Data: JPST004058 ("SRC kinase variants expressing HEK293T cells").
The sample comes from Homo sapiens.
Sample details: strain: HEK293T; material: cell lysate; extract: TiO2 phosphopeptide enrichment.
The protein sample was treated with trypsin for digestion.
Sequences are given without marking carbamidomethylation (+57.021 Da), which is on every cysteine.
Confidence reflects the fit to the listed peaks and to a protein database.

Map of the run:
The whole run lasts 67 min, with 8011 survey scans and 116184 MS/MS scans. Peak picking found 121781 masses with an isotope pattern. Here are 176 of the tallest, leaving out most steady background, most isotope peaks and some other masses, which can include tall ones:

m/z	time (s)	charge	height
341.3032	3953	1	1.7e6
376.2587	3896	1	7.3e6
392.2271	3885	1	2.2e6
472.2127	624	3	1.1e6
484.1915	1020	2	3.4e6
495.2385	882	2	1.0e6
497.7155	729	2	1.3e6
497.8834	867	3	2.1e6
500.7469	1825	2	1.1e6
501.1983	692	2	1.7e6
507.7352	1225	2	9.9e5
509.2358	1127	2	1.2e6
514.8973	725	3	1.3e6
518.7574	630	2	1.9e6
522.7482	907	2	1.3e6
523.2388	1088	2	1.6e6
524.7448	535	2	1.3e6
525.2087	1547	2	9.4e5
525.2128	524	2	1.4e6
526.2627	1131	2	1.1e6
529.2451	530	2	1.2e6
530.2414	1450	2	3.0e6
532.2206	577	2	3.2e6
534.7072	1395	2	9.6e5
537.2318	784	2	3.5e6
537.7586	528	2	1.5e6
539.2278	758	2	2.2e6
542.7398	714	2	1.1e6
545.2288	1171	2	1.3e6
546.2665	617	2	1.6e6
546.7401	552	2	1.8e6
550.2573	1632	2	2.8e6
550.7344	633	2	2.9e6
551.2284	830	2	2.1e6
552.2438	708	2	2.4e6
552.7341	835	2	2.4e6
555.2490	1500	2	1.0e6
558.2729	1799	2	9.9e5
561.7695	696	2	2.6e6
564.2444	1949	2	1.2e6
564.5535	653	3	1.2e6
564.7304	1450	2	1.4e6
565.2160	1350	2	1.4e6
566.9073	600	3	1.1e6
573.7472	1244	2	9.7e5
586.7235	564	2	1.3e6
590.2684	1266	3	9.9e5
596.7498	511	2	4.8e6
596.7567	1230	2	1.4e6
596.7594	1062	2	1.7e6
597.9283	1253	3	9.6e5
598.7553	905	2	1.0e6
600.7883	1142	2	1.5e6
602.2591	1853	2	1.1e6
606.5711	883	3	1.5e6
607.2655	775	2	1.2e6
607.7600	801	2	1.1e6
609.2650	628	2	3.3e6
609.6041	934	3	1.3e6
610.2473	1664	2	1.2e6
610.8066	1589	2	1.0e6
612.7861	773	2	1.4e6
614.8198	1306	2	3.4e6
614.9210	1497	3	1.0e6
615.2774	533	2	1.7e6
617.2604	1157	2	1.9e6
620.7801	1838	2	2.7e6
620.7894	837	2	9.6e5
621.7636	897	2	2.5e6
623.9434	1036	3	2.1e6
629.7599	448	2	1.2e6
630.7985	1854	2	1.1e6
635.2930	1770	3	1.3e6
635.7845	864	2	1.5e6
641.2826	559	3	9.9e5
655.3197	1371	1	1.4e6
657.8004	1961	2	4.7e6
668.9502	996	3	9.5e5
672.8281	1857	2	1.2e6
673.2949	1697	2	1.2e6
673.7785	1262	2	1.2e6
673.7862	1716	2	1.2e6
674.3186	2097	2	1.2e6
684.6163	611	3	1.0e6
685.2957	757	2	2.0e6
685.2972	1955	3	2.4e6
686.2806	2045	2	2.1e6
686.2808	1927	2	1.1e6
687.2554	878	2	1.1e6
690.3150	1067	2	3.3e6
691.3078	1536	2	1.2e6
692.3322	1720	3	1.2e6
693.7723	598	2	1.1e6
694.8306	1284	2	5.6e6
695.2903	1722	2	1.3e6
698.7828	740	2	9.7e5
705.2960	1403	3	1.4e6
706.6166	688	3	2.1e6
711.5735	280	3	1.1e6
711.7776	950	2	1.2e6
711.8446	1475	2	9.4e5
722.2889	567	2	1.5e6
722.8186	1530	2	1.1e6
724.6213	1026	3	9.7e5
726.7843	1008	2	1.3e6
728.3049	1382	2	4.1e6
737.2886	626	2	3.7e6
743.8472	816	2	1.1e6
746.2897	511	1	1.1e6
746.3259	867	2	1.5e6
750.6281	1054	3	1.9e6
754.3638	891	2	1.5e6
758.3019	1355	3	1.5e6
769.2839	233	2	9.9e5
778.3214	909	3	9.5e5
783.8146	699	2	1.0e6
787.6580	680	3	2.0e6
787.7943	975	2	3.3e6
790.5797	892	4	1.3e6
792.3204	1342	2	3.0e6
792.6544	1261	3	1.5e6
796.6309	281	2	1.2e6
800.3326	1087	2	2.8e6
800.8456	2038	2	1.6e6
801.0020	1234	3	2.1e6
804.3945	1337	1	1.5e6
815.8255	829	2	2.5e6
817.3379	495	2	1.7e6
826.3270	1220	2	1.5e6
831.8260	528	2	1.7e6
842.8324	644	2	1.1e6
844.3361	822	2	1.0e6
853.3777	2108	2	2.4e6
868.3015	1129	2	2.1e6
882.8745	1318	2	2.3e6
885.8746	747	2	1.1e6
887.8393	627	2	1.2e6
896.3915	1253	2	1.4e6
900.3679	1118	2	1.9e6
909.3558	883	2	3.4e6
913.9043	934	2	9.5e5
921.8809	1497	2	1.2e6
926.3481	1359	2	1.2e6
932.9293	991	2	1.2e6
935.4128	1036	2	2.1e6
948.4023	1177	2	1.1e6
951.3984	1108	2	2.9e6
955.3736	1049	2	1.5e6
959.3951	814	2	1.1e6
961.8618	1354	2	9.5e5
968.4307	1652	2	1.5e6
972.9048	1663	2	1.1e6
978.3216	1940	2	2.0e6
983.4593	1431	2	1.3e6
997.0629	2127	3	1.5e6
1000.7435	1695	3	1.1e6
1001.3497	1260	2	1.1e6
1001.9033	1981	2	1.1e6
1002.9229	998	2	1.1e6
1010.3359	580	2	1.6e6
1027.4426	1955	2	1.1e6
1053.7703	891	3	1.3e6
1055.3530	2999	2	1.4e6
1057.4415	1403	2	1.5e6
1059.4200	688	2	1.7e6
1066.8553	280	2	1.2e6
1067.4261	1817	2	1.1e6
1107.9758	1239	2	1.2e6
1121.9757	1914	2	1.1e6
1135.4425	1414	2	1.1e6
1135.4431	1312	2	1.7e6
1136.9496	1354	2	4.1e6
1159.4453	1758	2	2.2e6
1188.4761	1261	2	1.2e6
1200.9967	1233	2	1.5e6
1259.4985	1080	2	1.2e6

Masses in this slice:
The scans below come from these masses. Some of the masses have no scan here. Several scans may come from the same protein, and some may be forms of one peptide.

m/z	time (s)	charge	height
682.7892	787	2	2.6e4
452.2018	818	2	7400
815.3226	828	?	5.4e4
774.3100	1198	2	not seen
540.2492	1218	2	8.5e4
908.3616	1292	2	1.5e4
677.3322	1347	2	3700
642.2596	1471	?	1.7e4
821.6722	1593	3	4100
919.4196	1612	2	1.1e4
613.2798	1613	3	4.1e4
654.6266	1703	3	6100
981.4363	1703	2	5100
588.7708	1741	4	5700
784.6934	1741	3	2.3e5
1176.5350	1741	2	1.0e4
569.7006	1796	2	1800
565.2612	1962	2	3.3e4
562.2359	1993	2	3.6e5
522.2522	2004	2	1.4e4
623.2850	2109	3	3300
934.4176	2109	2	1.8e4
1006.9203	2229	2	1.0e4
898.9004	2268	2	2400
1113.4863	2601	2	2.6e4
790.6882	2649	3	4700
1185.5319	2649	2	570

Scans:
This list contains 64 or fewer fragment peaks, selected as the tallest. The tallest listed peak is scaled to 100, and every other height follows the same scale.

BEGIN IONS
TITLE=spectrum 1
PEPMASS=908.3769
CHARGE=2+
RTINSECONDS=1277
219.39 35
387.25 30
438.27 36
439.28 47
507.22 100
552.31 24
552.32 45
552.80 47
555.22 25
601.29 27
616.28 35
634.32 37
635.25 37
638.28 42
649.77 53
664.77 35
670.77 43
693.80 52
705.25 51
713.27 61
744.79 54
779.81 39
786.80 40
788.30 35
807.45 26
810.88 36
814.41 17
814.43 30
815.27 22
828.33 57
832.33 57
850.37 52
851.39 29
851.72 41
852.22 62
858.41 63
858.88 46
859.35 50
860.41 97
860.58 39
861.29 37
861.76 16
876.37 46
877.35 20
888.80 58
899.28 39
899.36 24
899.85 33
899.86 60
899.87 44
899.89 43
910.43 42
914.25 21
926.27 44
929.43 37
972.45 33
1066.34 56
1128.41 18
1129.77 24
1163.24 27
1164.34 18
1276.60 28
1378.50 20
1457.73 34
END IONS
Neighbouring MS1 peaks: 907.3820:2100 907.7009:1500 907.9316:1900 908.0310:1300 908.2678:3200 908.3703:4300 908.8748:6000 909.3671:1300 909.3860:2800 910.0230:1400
Candidate sequences:
1. YNQT[+79.9663]HYDFDNPPPK, tentative
2. YNQTHY[+79.9663]DFDNPPPK, tentative
Localization is not certain.
Explained peaks (first sequence): y4+ = 438.27, y5+ = 552.32, b12++ = 786.80, y7+ = 814.41, precursor-H2O++ = 899.36, precursor-NH3++ = 899.86, precursor-H2O++ isotope = 899.87, y8+ = 929.43

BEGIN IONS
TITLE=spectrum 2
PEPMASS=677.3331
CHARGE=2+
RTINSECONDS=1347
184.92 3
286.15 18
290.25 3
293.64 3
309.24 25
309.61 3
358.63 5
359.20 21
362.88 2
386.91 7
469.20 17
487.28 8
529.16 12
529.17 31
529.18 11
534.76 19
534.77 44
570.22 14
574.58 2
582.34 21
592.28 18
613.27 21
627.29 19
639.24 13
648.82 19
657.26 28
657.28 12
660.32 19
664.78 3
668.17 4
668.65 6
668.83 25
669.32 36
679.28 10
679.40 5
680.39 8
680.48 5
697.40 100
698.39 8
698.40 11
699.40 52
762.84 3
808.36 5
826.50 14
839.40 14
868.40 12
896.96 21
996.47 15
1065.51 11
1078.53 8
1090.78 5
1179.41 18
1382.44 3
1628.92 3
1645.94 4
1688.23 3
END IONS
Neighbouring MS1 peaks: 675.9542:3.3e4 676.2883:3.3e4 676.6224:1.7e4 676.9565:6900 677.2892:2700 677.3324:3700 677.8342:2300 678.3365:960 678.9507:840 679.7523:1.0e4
Candidate sequences:
1. GLDY[+79.9663]KPIQSPR, firm
Explained peaks: y3+ = 359.20, b4+ = 529.17, y8++ = 534.77, y5-H2O+ = 582.34, y9++ = 592.28, b5-H2O+ = 639.24, y10++ = 648.82, b5+ = 657.26, precursor-NH3++ = 668.83, y6+ = 697.40

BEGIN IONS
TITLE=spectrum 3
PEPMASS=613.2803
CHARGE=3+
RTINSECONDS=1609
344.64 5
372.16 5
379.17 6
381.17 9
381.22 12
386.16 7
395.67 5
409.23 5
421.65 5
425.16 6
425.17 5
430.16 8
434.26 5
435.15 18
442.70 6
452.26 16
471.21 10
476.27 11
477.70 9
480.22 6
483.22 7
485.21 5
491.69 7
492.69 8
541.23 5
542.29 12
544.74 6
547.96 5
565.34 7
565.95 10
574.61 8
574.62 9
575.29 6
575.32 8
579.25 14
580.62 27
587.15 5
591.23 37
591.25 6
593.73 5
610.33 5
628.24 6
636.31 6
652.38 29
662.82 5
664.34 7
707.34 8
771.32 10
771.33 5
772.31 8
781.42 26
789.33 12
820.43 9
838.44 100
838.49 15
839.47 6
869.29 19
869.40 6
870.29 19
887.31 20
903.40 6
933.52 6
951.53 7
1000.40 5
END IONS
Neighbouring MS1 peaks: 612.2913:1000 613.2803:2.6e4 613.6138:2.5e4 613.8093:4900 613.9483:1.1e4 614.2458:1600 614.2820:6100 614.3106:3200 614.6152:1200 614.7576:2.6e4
Candidate sequences:
1. TRS[+79.9663]PS[+79.9663]PTLGESLAPHK, good
2. T[+79.9663]RSPS[+79.9663]PTLGESLAPHK, speculative
Localization is not certain.
Explained peaks (first sequence): b6-H3PO4++ = 344.64, y3+ = 381.22, b3+ = 425.16, b7-H2O++ = 435.15, y4+ = 452.26, y9++ = 476.27, b9-H3PO4++ = 480.22, b8-H2O++ = 491.69, b10-H3PO4++ = 544.74, y5+ = 565.34, y11++ = 575.32, precursor-H3PO4+++ = 580.62, b5-H3PO4+ = 591.23, b10++ = 593.73, b11-H2O++ = 628.24, y6+ = 652.38, y13++ = 707.34, y7+ = 781.42, b7-H3PO4+ = 789.33, y8-H2O+ = 820.43, y8+ = 838.44, b7-H2O+ = 869.29, b7-NH3+ = 870.29, b7+ = 887.31, y9-H2O+ = 933.52, y9+ = 951.53, b8+ = 1000.40

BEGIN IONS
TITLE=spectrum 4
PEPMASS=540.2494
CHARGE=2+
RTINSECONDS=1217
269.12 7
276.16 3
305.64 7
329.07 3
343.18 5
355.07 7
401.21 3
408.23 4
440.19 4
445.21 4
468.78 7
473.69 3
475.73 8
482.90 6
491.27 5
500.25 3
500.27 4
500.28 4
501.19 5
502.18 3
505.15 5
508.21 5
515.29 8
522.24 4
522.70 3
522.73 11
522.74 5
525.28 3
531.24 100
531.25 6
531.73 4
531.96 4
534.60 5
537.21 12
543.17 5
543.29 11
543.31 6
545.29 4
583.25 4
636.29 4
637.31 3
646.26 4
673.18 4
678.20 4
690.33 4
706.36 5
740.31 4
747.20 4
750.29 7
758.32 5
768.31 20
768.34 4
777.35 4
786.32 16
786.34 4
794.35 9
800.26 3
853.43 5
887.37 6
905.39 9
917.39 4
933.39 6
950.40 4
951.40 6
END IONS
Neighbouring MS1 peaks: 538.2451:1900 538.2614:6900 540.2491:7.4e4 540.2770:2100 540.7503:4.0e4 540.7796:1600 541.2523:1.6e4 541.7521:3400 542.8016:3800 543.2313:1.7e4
Candidate sequences:
1. ERGTVY[+79.9663]FK, firm
Explained peaks: b2-NH3+ = 269.12, b3+ = 343.18, y7++ = 475.73, precursor-H3PO4++ = 491.27, b5-H2O+ = 525.28, precursor-H2O++ = 531.24, precursor-NH3++ = 531.73, y3+ = 537.21, b5+ = 543.29, y4+ = 636.29, a6+ = 758.32, b6-H2O+ = 768.31, b6+ = 786.32, y6+ = 794.35, a7+ = 905.39, b7+ = 933.39

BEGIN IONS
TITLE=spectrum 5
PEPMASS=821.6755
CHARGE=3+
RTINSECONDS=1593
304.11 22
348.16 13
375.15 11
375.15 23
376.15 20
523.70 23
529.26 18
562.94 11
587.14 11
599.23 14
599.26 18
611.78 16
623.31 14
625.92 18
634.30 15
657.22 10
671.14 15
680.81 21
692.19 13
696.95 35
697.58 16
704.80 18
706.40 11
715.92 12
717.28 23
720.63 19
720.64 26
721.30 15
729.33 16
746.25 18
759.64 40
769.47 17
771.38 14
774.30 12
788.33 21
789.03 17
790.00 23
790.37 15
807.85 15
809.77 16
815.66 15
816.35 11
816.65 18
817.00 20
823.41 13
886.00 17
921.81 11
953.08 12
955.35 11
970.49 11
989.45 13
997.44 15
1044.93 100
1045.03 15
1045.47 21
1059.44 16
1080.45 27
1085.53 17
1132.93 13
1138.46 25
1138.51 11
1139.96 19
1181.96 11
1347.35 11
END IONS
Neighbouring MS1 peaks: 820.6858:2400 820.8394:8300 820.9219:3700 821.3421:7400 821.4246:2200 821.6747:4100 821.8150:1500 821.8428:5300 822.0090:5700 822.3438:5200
Candidate sequences:
1. TSDAPY[+79.9663]DSADDWSEHISSSGKK, tentative
Explained peaks: b3+ = 304.11, b4+ = 375.15, y11++ = 623.31, y7+ = 706.40, y19+++ = 720.63, y13-H2O++ = 729.33, precursor-H3PO4+++ = 789.03, precursor-H2O+++ = 815.66, y18++ = 1044.93, y19++ = 1080.45

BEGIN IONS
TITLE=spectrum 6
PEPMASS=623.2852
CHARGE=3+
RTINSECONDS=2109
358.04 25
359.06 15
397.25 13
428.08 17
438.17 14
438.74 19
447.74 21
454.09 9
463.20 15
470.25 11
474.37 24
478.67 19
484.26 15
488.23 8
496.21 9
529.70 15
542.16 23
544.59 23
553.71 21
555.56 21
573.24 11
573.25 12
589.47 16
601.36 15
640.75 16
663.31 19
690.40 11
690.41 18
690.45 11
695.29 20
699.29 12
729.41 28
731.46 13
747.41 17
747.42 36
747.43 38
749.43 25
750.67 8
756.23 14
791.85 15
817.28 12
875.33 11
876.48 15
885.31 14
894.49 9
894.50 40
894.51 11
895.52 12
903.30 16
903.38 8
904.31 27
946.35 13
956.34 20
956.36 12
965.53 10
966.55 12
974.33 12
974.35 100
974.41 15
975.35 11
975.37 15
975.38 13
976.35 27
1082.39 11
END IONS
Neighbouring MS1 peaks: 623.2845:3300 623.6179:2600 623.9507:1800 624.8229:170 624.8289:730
Candidate sequences:
1. KEEADY[+79.9663]SAFGTDTLIK, good
Explained peaks: y8-H2O++ = 438.74, y8++ = 447.74, b8-H2O++ = 478.67, b5+ = 573.25, y6+ = 690.40, y7-H2O+ = 729.41, y7+ = 747.43, y8-H2O+ = 876.48, b7-H2O+ = 885.31, y8+ = 894.50, b7+ = 903.30, a8+ = 946.35, b8-H2O+ = 956.34, y9+ = 965.53, b8+ = 974.35

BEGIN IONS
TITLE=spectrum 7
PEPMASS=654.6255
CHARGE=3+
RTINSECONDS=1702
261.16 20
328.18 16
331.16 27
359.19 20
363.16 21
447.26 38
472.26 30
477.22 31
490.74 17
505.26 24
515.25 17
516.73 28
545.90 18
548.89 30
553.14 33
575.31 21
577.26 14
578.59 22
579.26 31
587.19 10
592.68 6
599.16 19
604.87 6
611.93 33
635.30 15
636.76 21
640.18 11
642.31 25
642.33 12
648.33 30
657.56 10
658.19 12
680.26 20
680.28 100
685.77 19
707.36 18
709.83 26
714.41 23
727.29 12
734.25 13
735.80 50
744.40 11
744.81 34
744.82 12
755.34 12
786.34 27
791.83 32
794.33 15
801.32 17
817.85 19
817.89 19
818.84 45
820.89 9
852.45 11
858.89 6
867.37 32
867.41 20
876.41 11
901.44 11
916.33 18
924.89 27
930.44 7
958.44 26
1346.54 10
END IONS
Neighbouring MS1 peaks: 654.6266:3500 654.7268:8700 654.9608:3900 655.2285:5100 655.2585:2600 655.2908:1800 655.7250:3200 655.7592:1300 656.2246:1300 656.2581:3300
Candidate sequences:
1. LDVFQSY[+79.9663]QSATHEQTK, firm
Explained peaks: b3+ = 328.18, y3-NH3+ = 359.19, int FQS = 363.16, y4+ = 505.26, y9++ = 515.25, y14+++ = 578.59, y10++ = 636.76, y5+ = 642.33, y11++ = 680.28, y12-NH3++ = 735.80, y13++ = 817.85, y14++ = 867.37, y8+ = 901.44, b7-NH3+ = 916.33, y15++ = 924.89

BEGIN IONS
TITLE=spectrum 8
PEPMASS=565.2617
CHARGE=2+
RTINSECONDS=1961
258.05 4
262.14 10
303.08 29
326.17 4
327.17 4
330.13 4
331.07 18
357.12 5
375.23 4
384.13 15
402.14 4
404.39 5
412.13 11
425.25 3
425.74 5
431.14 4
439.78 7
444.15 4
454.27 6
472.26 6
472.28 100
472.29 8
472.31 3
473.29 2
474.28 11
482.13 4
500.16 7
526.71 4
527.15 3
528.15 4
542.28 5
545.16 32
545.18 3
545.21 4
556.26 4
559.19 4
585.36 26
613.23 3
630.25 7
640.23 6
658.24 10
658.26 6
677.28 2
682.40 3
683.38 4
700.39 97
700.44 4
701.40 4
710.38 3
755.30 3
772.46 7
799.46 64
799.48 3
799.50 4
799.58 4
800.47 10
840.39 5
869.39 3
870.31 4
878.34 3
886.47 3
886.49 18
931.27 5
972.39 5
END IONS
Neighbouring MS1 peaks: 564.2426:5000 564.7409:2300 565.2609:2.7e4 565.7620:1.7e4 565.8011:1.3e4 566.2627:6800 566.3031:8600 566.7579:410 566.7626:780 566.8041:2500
Candidate sequences:
1. Y[+79.9663]SVDIPLDK, firm
Explained peaks: y2+ = 262.14, a2+ = 303.08, int DIP = 326.17, b2+ = 331.07, y3+ = 375.23, a3+ = 402.14, b3-H2O+ = 412.13, y4-H2O+ = 454.27, y4+ = 472.28, b4-H2O+ = 527.15, b4+ = 545.16, precursor-H2O++ = 556.26, y5+ = 585.36, a5+ = 630.25, b5-H2O+ = 640.23, b5+ = 658.26, y6+ = 700.39, b6+ = 755.30, y7+ = 799.46, y8+ = 886.49

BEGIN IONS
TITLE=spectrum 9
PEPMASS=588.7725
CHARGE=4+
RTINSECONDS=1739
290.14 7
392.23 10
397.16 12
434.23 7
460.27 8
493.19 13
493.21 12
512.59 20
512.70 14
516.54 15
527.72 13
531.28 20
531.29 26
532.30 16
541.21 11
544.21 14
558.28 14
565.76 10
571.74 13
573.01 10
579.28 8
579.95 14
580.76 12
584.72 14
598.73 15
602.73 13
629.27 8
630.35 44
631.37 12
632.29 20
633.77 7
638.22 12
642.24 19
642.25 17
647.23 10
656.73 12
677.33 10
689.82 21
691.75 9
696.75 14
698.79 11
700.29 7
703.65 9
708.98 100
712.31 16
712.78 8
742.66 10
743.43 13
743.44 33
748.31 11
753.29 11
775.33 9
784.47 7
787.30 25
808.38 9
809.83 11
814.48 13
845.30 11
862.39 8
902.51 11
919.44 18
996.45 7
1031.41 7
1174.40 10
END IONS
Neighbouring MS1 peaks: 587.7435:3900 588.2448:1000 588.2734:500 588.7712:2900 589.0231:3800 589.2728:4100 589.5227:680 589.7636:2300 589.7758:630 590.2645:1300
Candidate sequences:
1. NIDDGTSDRPY[+79.9663]SHALVAGIDR, good
Explained peaks: y2+ = 290.14, b10-NH3++ = 527.72, y5+ = 531.29, y6+ = 630.35, y17+++ = 632.29, y12++ = 689.82, y19+++ = 708.98, y7+ = 743.44, y8+ = 814.48, y16++ = 919.44, y18-H2O++ = 996.45

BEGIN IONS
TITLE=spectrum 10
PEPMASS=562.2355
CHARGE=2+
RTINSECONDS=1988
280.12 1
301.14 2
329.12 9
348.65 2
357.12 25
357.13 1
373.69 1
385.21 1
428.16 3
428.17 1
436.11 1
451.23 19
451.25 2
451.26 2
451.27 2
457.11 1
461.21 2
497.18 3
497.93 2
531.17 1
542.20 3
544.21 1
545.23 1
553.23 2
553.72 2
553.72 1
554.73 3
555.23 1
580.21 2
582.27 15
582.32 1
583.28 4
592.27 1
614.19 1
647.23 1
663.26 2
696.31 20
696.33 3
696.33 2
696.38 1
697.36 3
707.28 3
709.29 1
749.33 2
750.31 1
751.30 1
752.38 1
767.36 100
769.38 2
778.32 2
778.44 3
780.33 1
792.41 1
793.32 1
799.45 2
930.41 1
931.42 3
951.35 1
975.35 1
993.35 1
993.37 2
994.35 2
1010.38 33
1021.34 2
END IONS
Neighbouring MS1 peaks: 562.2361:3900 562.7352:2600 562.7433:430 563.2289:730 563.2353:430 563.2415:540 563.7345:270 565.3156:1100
Candidate sequences:
1. LY[+79.9663]ANMFER, firm
Explained peaks: a2+ = 329.12, b2+ = 357.12, b3+ = 428.16, y3+ = 451.23, y7-NH3++ = 497.18, b4+ = 542.20, precursor-H2O++ = 553.23, precursor-NH3++ = 553.72, y4+ = 582.27, y5+ = 696.31, y6-H2O+ = 749.33, y6-NH3+ = 750.31, y6+ = 767.36, y7-NH3+ = 993.35, y7+ = 1010.38

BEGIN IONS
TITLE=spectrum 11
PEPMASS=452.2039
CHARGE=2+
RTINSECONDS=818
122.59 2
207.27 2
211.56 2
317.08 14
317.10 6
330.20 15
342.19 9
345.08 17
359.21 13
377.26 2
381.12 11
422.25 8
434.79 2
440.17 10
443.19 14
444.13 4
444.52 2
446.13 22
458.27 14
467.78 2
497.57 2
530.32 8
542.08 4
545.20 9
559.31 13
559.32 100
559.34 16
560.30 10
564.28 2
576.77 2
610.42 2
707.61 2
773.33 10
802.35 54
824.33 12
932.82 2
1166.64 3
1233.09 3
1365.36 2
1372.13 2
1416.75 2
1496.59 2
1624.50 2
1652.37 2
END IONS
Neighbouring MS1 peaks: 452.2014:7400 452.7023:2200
Candidate sequences:
1. TY[+79.9663]TVSPR, firm
Explained peaks: b2+ = 345.08, y3+ = 359.21, precursor-H2O++ = 443.19, b3+ = 446.13, y4+ = 458.27, b4+ = 545.20, y5+ = 559.32, y6+ = 802.35

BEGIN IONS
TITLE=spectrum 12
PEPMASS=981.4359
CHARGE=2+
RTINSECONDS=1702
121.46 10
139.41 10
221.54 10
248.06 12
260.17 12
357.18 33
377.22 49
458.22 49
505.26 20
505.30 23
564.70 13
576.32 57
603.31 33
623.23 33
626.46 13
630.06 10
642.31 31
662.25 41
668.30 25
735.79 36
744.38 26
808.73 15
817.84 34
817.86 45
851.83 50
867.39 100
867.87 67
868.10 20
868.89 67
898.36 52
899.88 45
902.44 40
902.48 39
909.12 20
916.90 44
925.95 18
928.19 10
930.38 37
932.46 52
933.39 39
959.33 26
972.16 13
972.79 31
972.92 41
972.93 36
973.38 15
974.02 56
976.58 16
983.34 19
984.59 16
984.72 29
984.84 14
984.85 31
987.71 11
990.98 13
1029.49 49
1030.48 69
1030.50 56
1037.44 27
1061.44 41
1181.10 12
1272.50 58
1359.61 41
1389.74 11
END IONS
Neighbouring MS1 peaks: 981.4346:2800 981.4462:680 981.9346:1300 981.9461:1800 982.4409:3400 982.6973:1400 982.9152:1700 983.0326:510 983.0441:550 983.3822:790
The same neutral mass as scan 7, in a different charge state and at about the same time. Recurring here: that scan's y4+, y5+, y13++ and y14++.
Candidate sequences:
1. LDVFQSY[+79.9663]QSATHEQTK, firm
Explained peaks: y4+ = 505.26, b5+ = 603.31, y5+ = 642.31, y12-NH3++ = 735.79, y13++ = 817.84, y14++ = 867.39, b15-NH3++ = 899.88, precursor-H3PO4++ = 932.46, b7+ = 933.39, precursor-NH3++ = 972.92, y9+ = 1029.49, b8+ = 1061.44, y10+ = 1272.50

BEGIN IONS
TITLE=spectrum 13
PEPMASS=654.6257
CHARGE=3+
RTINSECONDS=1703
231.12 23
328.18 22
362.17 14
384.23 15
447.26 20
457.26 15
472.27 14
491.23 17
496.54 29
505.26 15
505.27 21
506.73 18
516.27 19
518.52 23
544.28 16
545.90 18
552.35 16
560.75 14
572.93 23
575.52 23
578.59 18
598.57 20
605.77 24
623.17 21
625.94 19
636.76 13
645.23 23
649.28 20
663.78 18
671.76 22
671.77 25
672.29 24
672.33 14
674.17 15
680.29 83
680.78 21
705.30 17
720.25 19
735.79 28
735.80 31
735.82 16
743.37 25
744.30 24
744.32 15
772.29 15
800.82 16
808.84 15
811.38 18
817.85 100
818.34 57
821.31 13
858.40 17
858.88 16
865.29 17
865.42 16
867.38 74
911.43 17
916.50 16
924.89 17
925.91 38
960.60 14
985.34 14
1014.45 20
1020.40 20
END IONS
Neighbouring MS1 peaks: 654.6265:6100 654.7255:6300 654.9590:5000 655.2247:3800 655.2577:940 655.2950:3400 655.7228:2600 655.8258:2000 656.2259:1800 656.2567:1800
The same precursor as scan 7 and at about the same time. Recurring here: that scan's b3+, y4+, y10++, y11++, y13++, y14++, y14+++ and y15++.
Candidate sequences:
1. LDVFQSY[+79.9663]QSATHEQTK, good
Explained peaks: b3+ = 328.18, int DVF = 362.17, y4+ = 505.26, y9-NH3++ = 506.73, y14+++ = 578.59, y10++ = 636.76, y11-NH3++ = 671.77, b6-H2O+ = 672.33, y11++ = 680.29, y12-NH3++ = 735.79, y6+ = 743.37, y12++ = 744.32, y13-H2O++ = 808.84, y13++ = 817.85, y14-NH3++ = 858.88, y14++ = 867.38, y15++ = 924.89

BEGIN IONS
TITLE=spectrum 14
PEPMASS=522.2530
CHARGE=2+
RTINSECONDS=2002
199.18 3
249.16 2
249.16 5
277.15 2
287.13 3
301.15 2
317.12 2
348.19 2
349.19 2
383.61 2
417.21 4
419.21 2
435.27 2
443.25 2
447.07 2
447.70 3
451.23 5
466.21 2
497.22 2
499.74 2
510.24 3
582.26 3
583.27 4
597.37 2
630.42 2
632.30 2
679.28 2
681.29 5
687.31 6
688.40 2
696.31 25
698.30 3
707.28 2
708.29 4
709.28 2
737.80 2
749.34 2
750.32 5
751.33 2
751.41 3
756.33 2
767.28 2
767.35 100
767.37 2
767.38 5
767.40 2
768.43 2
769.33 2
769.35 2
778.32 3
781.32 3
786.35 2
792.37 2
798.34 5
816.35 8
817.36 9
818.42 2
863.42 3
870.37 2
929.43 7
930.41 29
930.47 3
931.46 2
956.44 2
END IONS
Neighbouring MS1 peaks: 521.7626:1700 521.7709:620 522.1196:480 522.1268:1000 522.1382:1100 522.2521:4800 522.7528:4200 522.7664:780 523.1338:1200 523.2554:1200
Compared with scan 10, the neutral mass is about 79.96 Da lighter. The peaks in common include that scan's y3+, y4+, y5+ and y6+. Shifted by that mass: scan 10's b2+ to 277.15, b3+ to 348.19, y7+ to 930.41.
Candidate sequences:
1. LYANMFER, firm
Explained peaks: a2+ = 249.16, b2+ = 277.15, b3+ = 348.19, y3+ = 451.23, y4+ = 582.26, y5-NH3+ = 679.28, y5+ = 696.31, y6-H2O+ = 749.34, y6-NH3+ = 750.32, y6+ = 767.35, y7+ = 930.41

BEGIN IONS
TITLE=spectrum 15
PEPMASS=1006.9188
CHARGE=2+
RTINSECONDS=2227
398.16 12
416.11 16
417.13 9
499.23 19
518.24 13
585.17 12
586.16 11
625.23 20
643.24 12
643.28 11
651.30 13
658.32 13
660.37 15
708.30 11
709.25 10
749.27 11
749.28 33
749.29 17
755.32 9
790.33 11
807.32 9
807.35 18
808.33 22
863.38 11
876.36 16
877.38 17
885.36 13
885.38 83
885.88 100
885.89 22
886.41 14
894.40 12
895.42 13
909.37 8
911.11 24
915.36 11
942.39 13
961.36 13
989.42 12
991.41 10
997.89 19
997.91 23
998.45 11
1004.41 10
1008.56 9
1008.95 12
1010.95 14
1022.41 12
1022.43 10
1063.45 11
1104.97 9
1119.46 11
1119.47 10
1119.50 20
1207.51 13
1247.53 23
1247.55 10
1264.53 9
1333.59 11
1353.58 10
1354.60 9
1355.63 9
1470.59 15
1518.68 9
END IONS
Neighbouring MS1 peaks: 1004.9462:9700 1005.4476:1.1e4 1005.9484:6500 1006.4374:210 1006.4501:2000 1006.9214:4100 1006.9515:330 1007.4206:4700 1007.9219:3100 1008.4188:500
Candidate sequences:
1. ENPGFDFSGAEISGNY[+79.9663]TK, fair
2. ENPGFDFSGAEIS[+79.9663]GNYTK, speculative
3. ENPGFDFSGAEISGNYT[+79.9663]K, speculative
Localization is not certain.
Explained peaks (first sequence): b4+ = 398.16, b6-NH3+ = 643.24, y6+ = 749.29, b7+ = 807.32, y14++ = 808.33, b8-H2O+ = 876.36, y16++ = 885.38, y16++ isotope = 885.88, y17++ = 942.39, y8+ = 991.41, precursor-H2O++ = 997.91, b10-H2O+ = 1004.41, b10+ = 1022.43, y10+ = 1119.47, b12-NH3+ = 1247.53, b12+ = 1264.53, b13-H2O+ = 1333.59, y12+ = 1353.58

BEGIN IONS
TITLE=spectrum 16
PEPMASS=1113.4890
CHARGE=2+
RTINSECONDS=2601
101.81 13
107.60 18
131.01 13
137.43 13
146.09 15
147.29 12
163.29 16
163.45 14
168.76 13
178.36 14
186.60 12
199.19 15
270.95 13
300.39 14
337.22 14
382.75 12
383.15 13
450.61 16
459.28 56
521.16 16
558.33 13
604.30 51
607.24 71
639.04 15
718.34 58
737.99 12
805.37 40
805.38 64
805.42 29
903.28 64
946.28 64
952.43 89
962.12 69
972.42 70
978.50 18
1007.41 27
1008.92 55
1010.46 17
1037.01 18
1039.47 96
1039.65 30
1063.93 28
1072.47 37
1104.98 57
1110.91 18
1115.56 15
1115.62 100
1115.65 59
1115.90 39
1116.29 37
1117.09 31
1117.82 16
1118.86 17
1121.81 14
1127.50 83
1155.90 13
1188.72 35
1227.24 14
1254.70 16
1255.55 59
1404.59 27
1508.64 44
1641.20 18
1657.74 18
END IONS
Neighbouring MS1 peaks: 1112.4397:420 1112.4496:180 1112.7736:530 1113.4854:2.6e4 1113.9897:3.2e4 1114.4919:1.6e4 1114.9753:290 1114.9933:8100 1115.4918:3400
Candidate sequences:
1. IVSWLEY[+79.9663]ESSFSNEEAQK, fair
2. IVS[+79.9663]WLEYESSFSNEEAQK, speculative
Localization is not certain.
Explained peaks (first sequence): y5+ = 604.30, y6+ = 718.34, y7+ = 805.37, y8+ = 952.43, y16++ = 1007.41, y9+ = 1039.47, precursor-NH3++ = 1104.98, y11+ = 1255.55, b12+ = 1508.64

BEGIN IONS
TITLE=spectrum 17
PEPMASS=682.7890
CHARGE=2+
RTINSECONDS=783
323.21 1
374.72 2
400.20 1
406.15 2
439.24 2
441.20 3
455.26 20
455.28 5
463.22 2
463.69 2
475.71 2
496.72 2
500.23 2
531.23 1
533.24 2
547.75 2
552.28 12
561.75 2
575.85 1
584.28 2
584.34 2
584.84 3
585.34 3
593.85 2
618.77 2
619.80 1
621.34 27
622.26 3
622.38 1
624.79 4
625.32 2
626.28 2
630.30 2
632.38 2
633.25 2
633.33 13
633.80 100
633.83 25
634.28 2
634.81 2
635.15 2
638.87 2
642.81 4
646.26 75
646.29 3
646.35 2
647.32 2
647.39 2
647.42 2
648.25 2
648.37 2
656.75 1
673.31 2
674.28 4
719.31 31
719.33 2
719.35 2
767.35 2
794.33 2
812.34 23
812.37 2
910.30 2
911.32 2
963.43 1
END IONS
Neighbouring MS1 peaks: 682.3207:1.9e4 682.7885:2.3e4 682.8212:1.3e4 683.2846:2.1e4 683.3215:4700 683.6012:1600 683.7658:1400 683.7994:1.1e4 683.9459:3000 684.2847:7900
Candidate sequences:
1. MRDAGDPS[+79.9663]PPNK, good
Explained peaks: y4+ = 455.26, b5+ = 531.23, y6-H3PO4+ = 621.34, y5+ = 622.26, precursor-H3PO4++ = 633.80, b6+ = 646.26, precursor-NH3++ = 674.28, y6+ = 719.31, b8-H3PO4+ = 812.34, b8+ = 910.30

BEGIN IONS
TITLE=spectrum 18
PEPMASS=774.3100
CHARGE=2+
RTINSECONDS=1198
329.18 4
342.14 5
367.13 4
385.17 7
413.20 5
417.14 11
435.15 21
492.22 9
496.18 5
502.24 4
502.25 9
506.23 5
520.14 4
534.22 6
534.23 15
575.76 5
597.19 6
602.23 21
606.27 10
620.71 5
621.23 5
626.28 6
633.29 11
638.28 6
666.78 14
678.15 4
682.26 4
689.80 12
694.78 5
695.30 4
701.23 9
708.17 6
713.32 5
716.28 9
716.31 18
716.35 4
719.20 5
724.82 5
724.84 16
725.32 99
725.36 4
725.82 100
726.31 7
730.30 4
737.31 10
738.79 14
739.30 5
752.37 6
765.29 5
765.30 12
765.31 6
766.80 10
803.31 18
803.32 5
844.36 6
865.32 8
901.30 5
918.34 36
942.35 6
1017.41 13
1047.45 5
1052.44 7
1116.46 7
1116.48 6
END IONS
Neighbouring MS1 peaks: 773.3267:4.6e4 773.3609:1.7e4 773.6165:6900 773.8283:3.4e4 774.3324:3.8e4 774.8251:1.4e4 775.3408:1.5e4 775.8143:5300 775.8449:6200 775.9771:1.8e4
Candidate sequences:
1. AKES[+79.9663]WEMNSEEK, firm
Explained peaks: b3+ = 329.18, y4+ = 492.22, b4+ = 496.18, y5+ = 606.27, b5+ = 682.26, y11-H3PO4++ = 689.80, b6-H3PO4+ = 713.32, precursor-H3PO4++ = 725.32, precursor-H3PO4++ isotope = 725.82, y6+ = 737.31, y11++ = 738.79, precursor-H2O++ = 765.30, b7-H3PO4+ = 844.36, b7+ = 942.35, y8+ = 1052.44

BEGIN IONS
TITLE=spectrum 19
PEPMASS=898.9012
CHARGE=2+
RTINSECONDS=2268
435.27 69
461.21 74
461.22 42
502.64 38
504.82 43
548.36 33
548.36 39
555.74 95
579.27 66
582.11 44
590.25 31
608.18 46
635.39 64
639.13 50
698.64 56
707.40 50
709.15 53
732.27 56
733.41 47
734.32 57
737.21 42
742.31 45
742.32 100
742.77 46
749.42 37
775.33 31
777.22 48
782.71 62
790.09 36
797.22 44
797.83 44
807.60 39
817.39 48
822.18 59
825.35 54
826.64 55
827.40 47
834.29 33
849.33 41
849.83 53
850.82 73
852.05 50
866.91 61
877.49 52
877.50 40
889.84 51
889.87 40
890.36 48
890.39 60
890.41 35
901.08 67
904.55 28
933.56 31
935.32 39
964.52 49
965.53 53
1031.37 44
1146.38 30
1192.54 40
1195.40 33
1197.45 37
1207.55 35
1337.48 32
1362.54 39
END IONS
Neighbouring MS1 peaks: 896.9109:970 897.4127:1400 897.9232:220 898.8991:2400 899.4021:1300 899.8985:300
Candidate sequences:
1. IAEM[+15.9949]EY[+79.9663]SGANSIFLR, good
Explained peaks: y3+ = 435.27, b4+ = 461.21, y4+ = 548.36, b5+ = 590.25, y5+ = 635.39, y12++ = 742.32, y6+ = 749.42, y13-H2O++ = 797.83, y8+ = 877.49, precursor-NH3++ = 890.39, y9+ = 964.52, y10+ = 1207.55, b12+ = 1362.54

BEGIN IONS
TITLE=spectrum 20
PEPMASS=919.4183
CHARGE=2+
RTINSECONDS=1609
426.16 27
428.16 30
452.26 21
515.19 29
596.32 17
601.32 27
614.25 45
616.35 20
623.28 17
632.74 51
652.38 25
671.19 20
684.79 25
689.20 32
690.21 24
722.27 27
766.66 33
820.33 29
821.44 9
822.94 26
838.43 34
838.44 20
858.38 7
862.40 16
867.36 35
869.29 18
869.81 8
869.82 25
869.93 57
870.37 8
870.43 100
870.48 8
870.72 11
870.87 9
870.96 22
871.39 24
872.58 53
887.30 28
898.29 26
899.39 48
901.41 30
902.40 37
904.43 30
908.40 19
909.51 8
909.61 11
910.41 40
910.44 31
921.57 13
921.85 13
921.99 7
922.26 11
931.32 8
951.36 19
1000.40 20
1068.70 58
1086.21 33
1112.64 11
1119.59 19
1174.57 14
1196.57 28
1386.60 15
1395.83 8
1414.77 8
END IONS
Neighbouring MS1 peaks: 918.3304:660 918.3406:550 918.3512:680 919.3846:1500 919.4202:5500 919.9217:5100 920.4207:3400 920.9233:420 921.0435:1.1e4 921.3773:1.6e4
Same neutral mass as scan 3, in a different charge state and at about the same time. Recurring here: that scan's b7+, b8+, y4+, y6+ and y8+.
Candidate sequences:
1. TRS[+79.9663]PS[+79.9663]PTLGESLAPHK, fair
2. T[+79.9663]RS[+79.9663]PSPTLGESLAPHK, speculative
Localization is not certain.
Explained peaks (first sequence): y4+ = 452.26, y6+ = 652.38, b5-H2O+ = 671.19, b12-H2O++ = 684.79, b5+ = 689.20, y8+ = 838.44, b7-H2O+ = 869.29, precursor-H3PO4++ = 870.43, b7+ = 887.30, b8-H3PO4+ = 902.40, precursor-H2O++ = 910.41, b8+ = 1000.40

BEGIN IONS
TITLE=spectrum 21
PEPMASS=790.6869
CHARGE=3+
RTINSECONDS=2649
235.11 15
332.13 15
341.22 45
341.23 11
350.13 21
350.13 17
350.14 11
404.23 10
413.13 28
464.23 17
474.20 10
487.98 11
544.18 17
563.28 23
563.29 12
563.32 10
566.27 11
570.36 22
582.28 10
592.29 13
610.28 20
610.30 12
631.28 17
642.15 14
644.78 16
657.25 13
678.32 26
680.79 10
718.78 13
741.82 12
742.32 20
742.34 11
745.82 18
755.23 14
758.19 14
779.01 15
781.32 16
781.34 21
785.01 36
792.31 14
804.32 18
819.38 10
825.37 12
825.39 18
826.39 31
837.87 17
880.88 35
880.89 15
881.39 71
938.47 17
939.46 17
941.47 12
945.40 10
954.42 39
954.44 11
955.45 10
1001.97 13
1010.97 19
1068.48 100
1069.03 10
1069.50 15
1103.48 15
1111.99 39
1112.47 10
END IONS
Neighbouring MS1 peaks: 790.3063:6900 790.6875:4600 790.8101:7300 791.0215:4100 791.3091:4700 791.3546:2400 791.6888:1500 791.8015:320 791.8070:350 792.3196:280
Candidate sequences:
1. FSDLFSLAEEY[+79.9663]EDSSTKPPK, good
Explained peaks: b2+ = 235.11, b3-H2O+ = 332.13, y3+ = 341.22, b3+ = 350.13, y5+ = 570.36, b5-H2O+ = 592.29, b5+ = 610.28, y11++ = 680.79, precursor-NH3+++ = 785.01, y15++ = 880.88, y15++ isotope = 881.39, y16-H2O++ = 945.40, y16++ = 954.42, y17-H2O++ = 1001.97, y17++ = 1010.97, y18++ = 1068.48, b19-H2O++ = 1103.48, y19++ = 1111.99, b19++ = 1112.47

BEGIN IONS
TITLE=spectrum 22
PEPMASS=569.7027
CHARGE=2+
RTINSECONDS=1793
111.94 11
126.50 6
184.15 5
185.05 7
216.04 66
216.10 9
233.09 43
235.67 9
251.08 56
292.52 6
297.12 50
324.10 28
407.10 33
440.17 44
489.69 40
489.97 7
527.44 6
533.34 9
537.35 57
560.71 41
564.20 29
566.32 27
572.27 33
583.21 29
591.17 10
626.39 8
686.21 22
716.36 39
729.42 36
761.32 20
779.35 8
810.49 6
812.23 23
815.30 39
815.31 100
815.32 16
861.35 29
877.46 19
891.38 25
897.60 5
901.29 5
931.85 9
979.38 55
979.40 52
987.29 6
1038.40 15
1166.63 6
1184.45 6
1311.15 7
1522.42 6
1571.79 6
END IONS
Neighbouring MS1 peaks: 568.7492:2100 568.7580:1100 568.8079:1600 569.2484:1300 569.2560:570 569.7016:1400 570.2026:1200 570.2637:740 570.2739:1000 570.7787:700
Candidate sequences:
1. CYY[+79.9663]FDYK, good
Explained peaks: b2+ = 324.10, y6++ = 489.69, y4+ = 572.27, y5+ = 815.30

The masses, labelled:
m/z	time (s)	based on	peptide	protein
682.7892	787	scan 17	MRDAGDPS[+79.9663]PPNK	WAC
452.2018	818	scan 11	TY[+79.9663]TVSPR	GPRIN1
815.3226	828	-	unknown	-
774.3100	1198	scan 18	AKES[+79.9663]WEMNSEEK	FKBP4
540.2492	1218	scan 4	ERGTVY[+79.9663]FK	FKBP4
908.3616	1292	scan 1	YNQT[+79.9663]HYDFDNPPPK (site uncertain)	CACTIN
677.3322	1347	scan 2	GLDY[+79.9663]KPIQSPR	PDE4DIP (or a close relative)
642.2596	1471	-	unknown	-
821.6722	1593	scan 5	TSDAPY[+79.9663]DSADDWSEHISSSGKK (uncertain)	WAC, if the peptide is right
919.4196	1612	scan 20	TRS[+79.9663]PS[+79.9663]PTLGESLAPHK (site uncertain)	PHLDB1
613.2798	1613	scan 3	TRS[+79.9663]PS[+79.9663]PTLGESLAPHK (site uncertain)	PHLDB1
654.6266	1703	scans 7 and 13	LDVFQSY[+79.9663]QSATHEQTK	GOLGA4
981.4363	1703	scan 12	LDVFQSY[+79.9663]QSATHEQTK	GOLGA4
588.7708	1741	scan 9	NIDDGTSDRPY[+79.9663]SHALVAGIDR	RPL27
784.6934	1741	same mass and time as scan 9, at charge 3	NIDDGTSDRPY[+79.9663]SHALVAGIDR	RPL27
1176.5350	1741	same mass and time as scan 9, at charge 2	NIDDGTSDRPY[+79.9663]SHALVAGIDR	RPL27
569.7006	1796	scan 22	CYY[+79.9663]FDYK	PSMD8
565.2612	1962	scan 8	Y[+79.9663]SVDIPLDK	RPL27
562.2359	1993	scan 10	LY[+79.9663]ANMFER	FKBP4
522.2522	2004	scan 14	LYANMFER	FKBP4
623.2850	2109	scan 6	KEEADY[+79.9663]SAFGTDTLIK	PARD6B
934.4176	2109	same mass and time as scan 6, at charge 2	KEEADY[+79.9663]SAFGTDTLIK	PARD6B
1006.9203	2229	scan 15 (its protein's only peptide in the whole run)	ENPGFDFSGAEISGNY[+79.9663]TK (site uncertain)	NUDCD2 (rests on one peptide)
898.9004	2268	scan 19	IAEM[+15.9949]EY[+79.9663]SGANSIFLR	BYSL
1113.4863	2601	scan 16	IVSWLEY[+79.9663]ESSFSNEEAQK (site uncertain)	FKBP4
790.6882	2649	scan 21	FSDLFSLAEEY[+79.9663]EDSSTKPPK	INTS3
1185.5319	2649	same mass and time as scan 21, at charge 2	FSDLFSLAEEY[+79.9663]EDSSTKPPK	INTS3

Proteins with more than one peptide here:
- Scans 4, 10, 14, 16 and 18: 4 peptides of Peptidyl-prolyl cis-trans isomerase FKBP4 (FKBP4, Q02790). These scans cover residues 255-266, 275-282, 296-313 and 410-417 of its 459 residues.
- Scans 8 and 9: 2 peptides of Large ribosomal subunit protein eL27 (RPL27, P61353). These scans cover residues 28-48 and 85-93 of its 136 residues.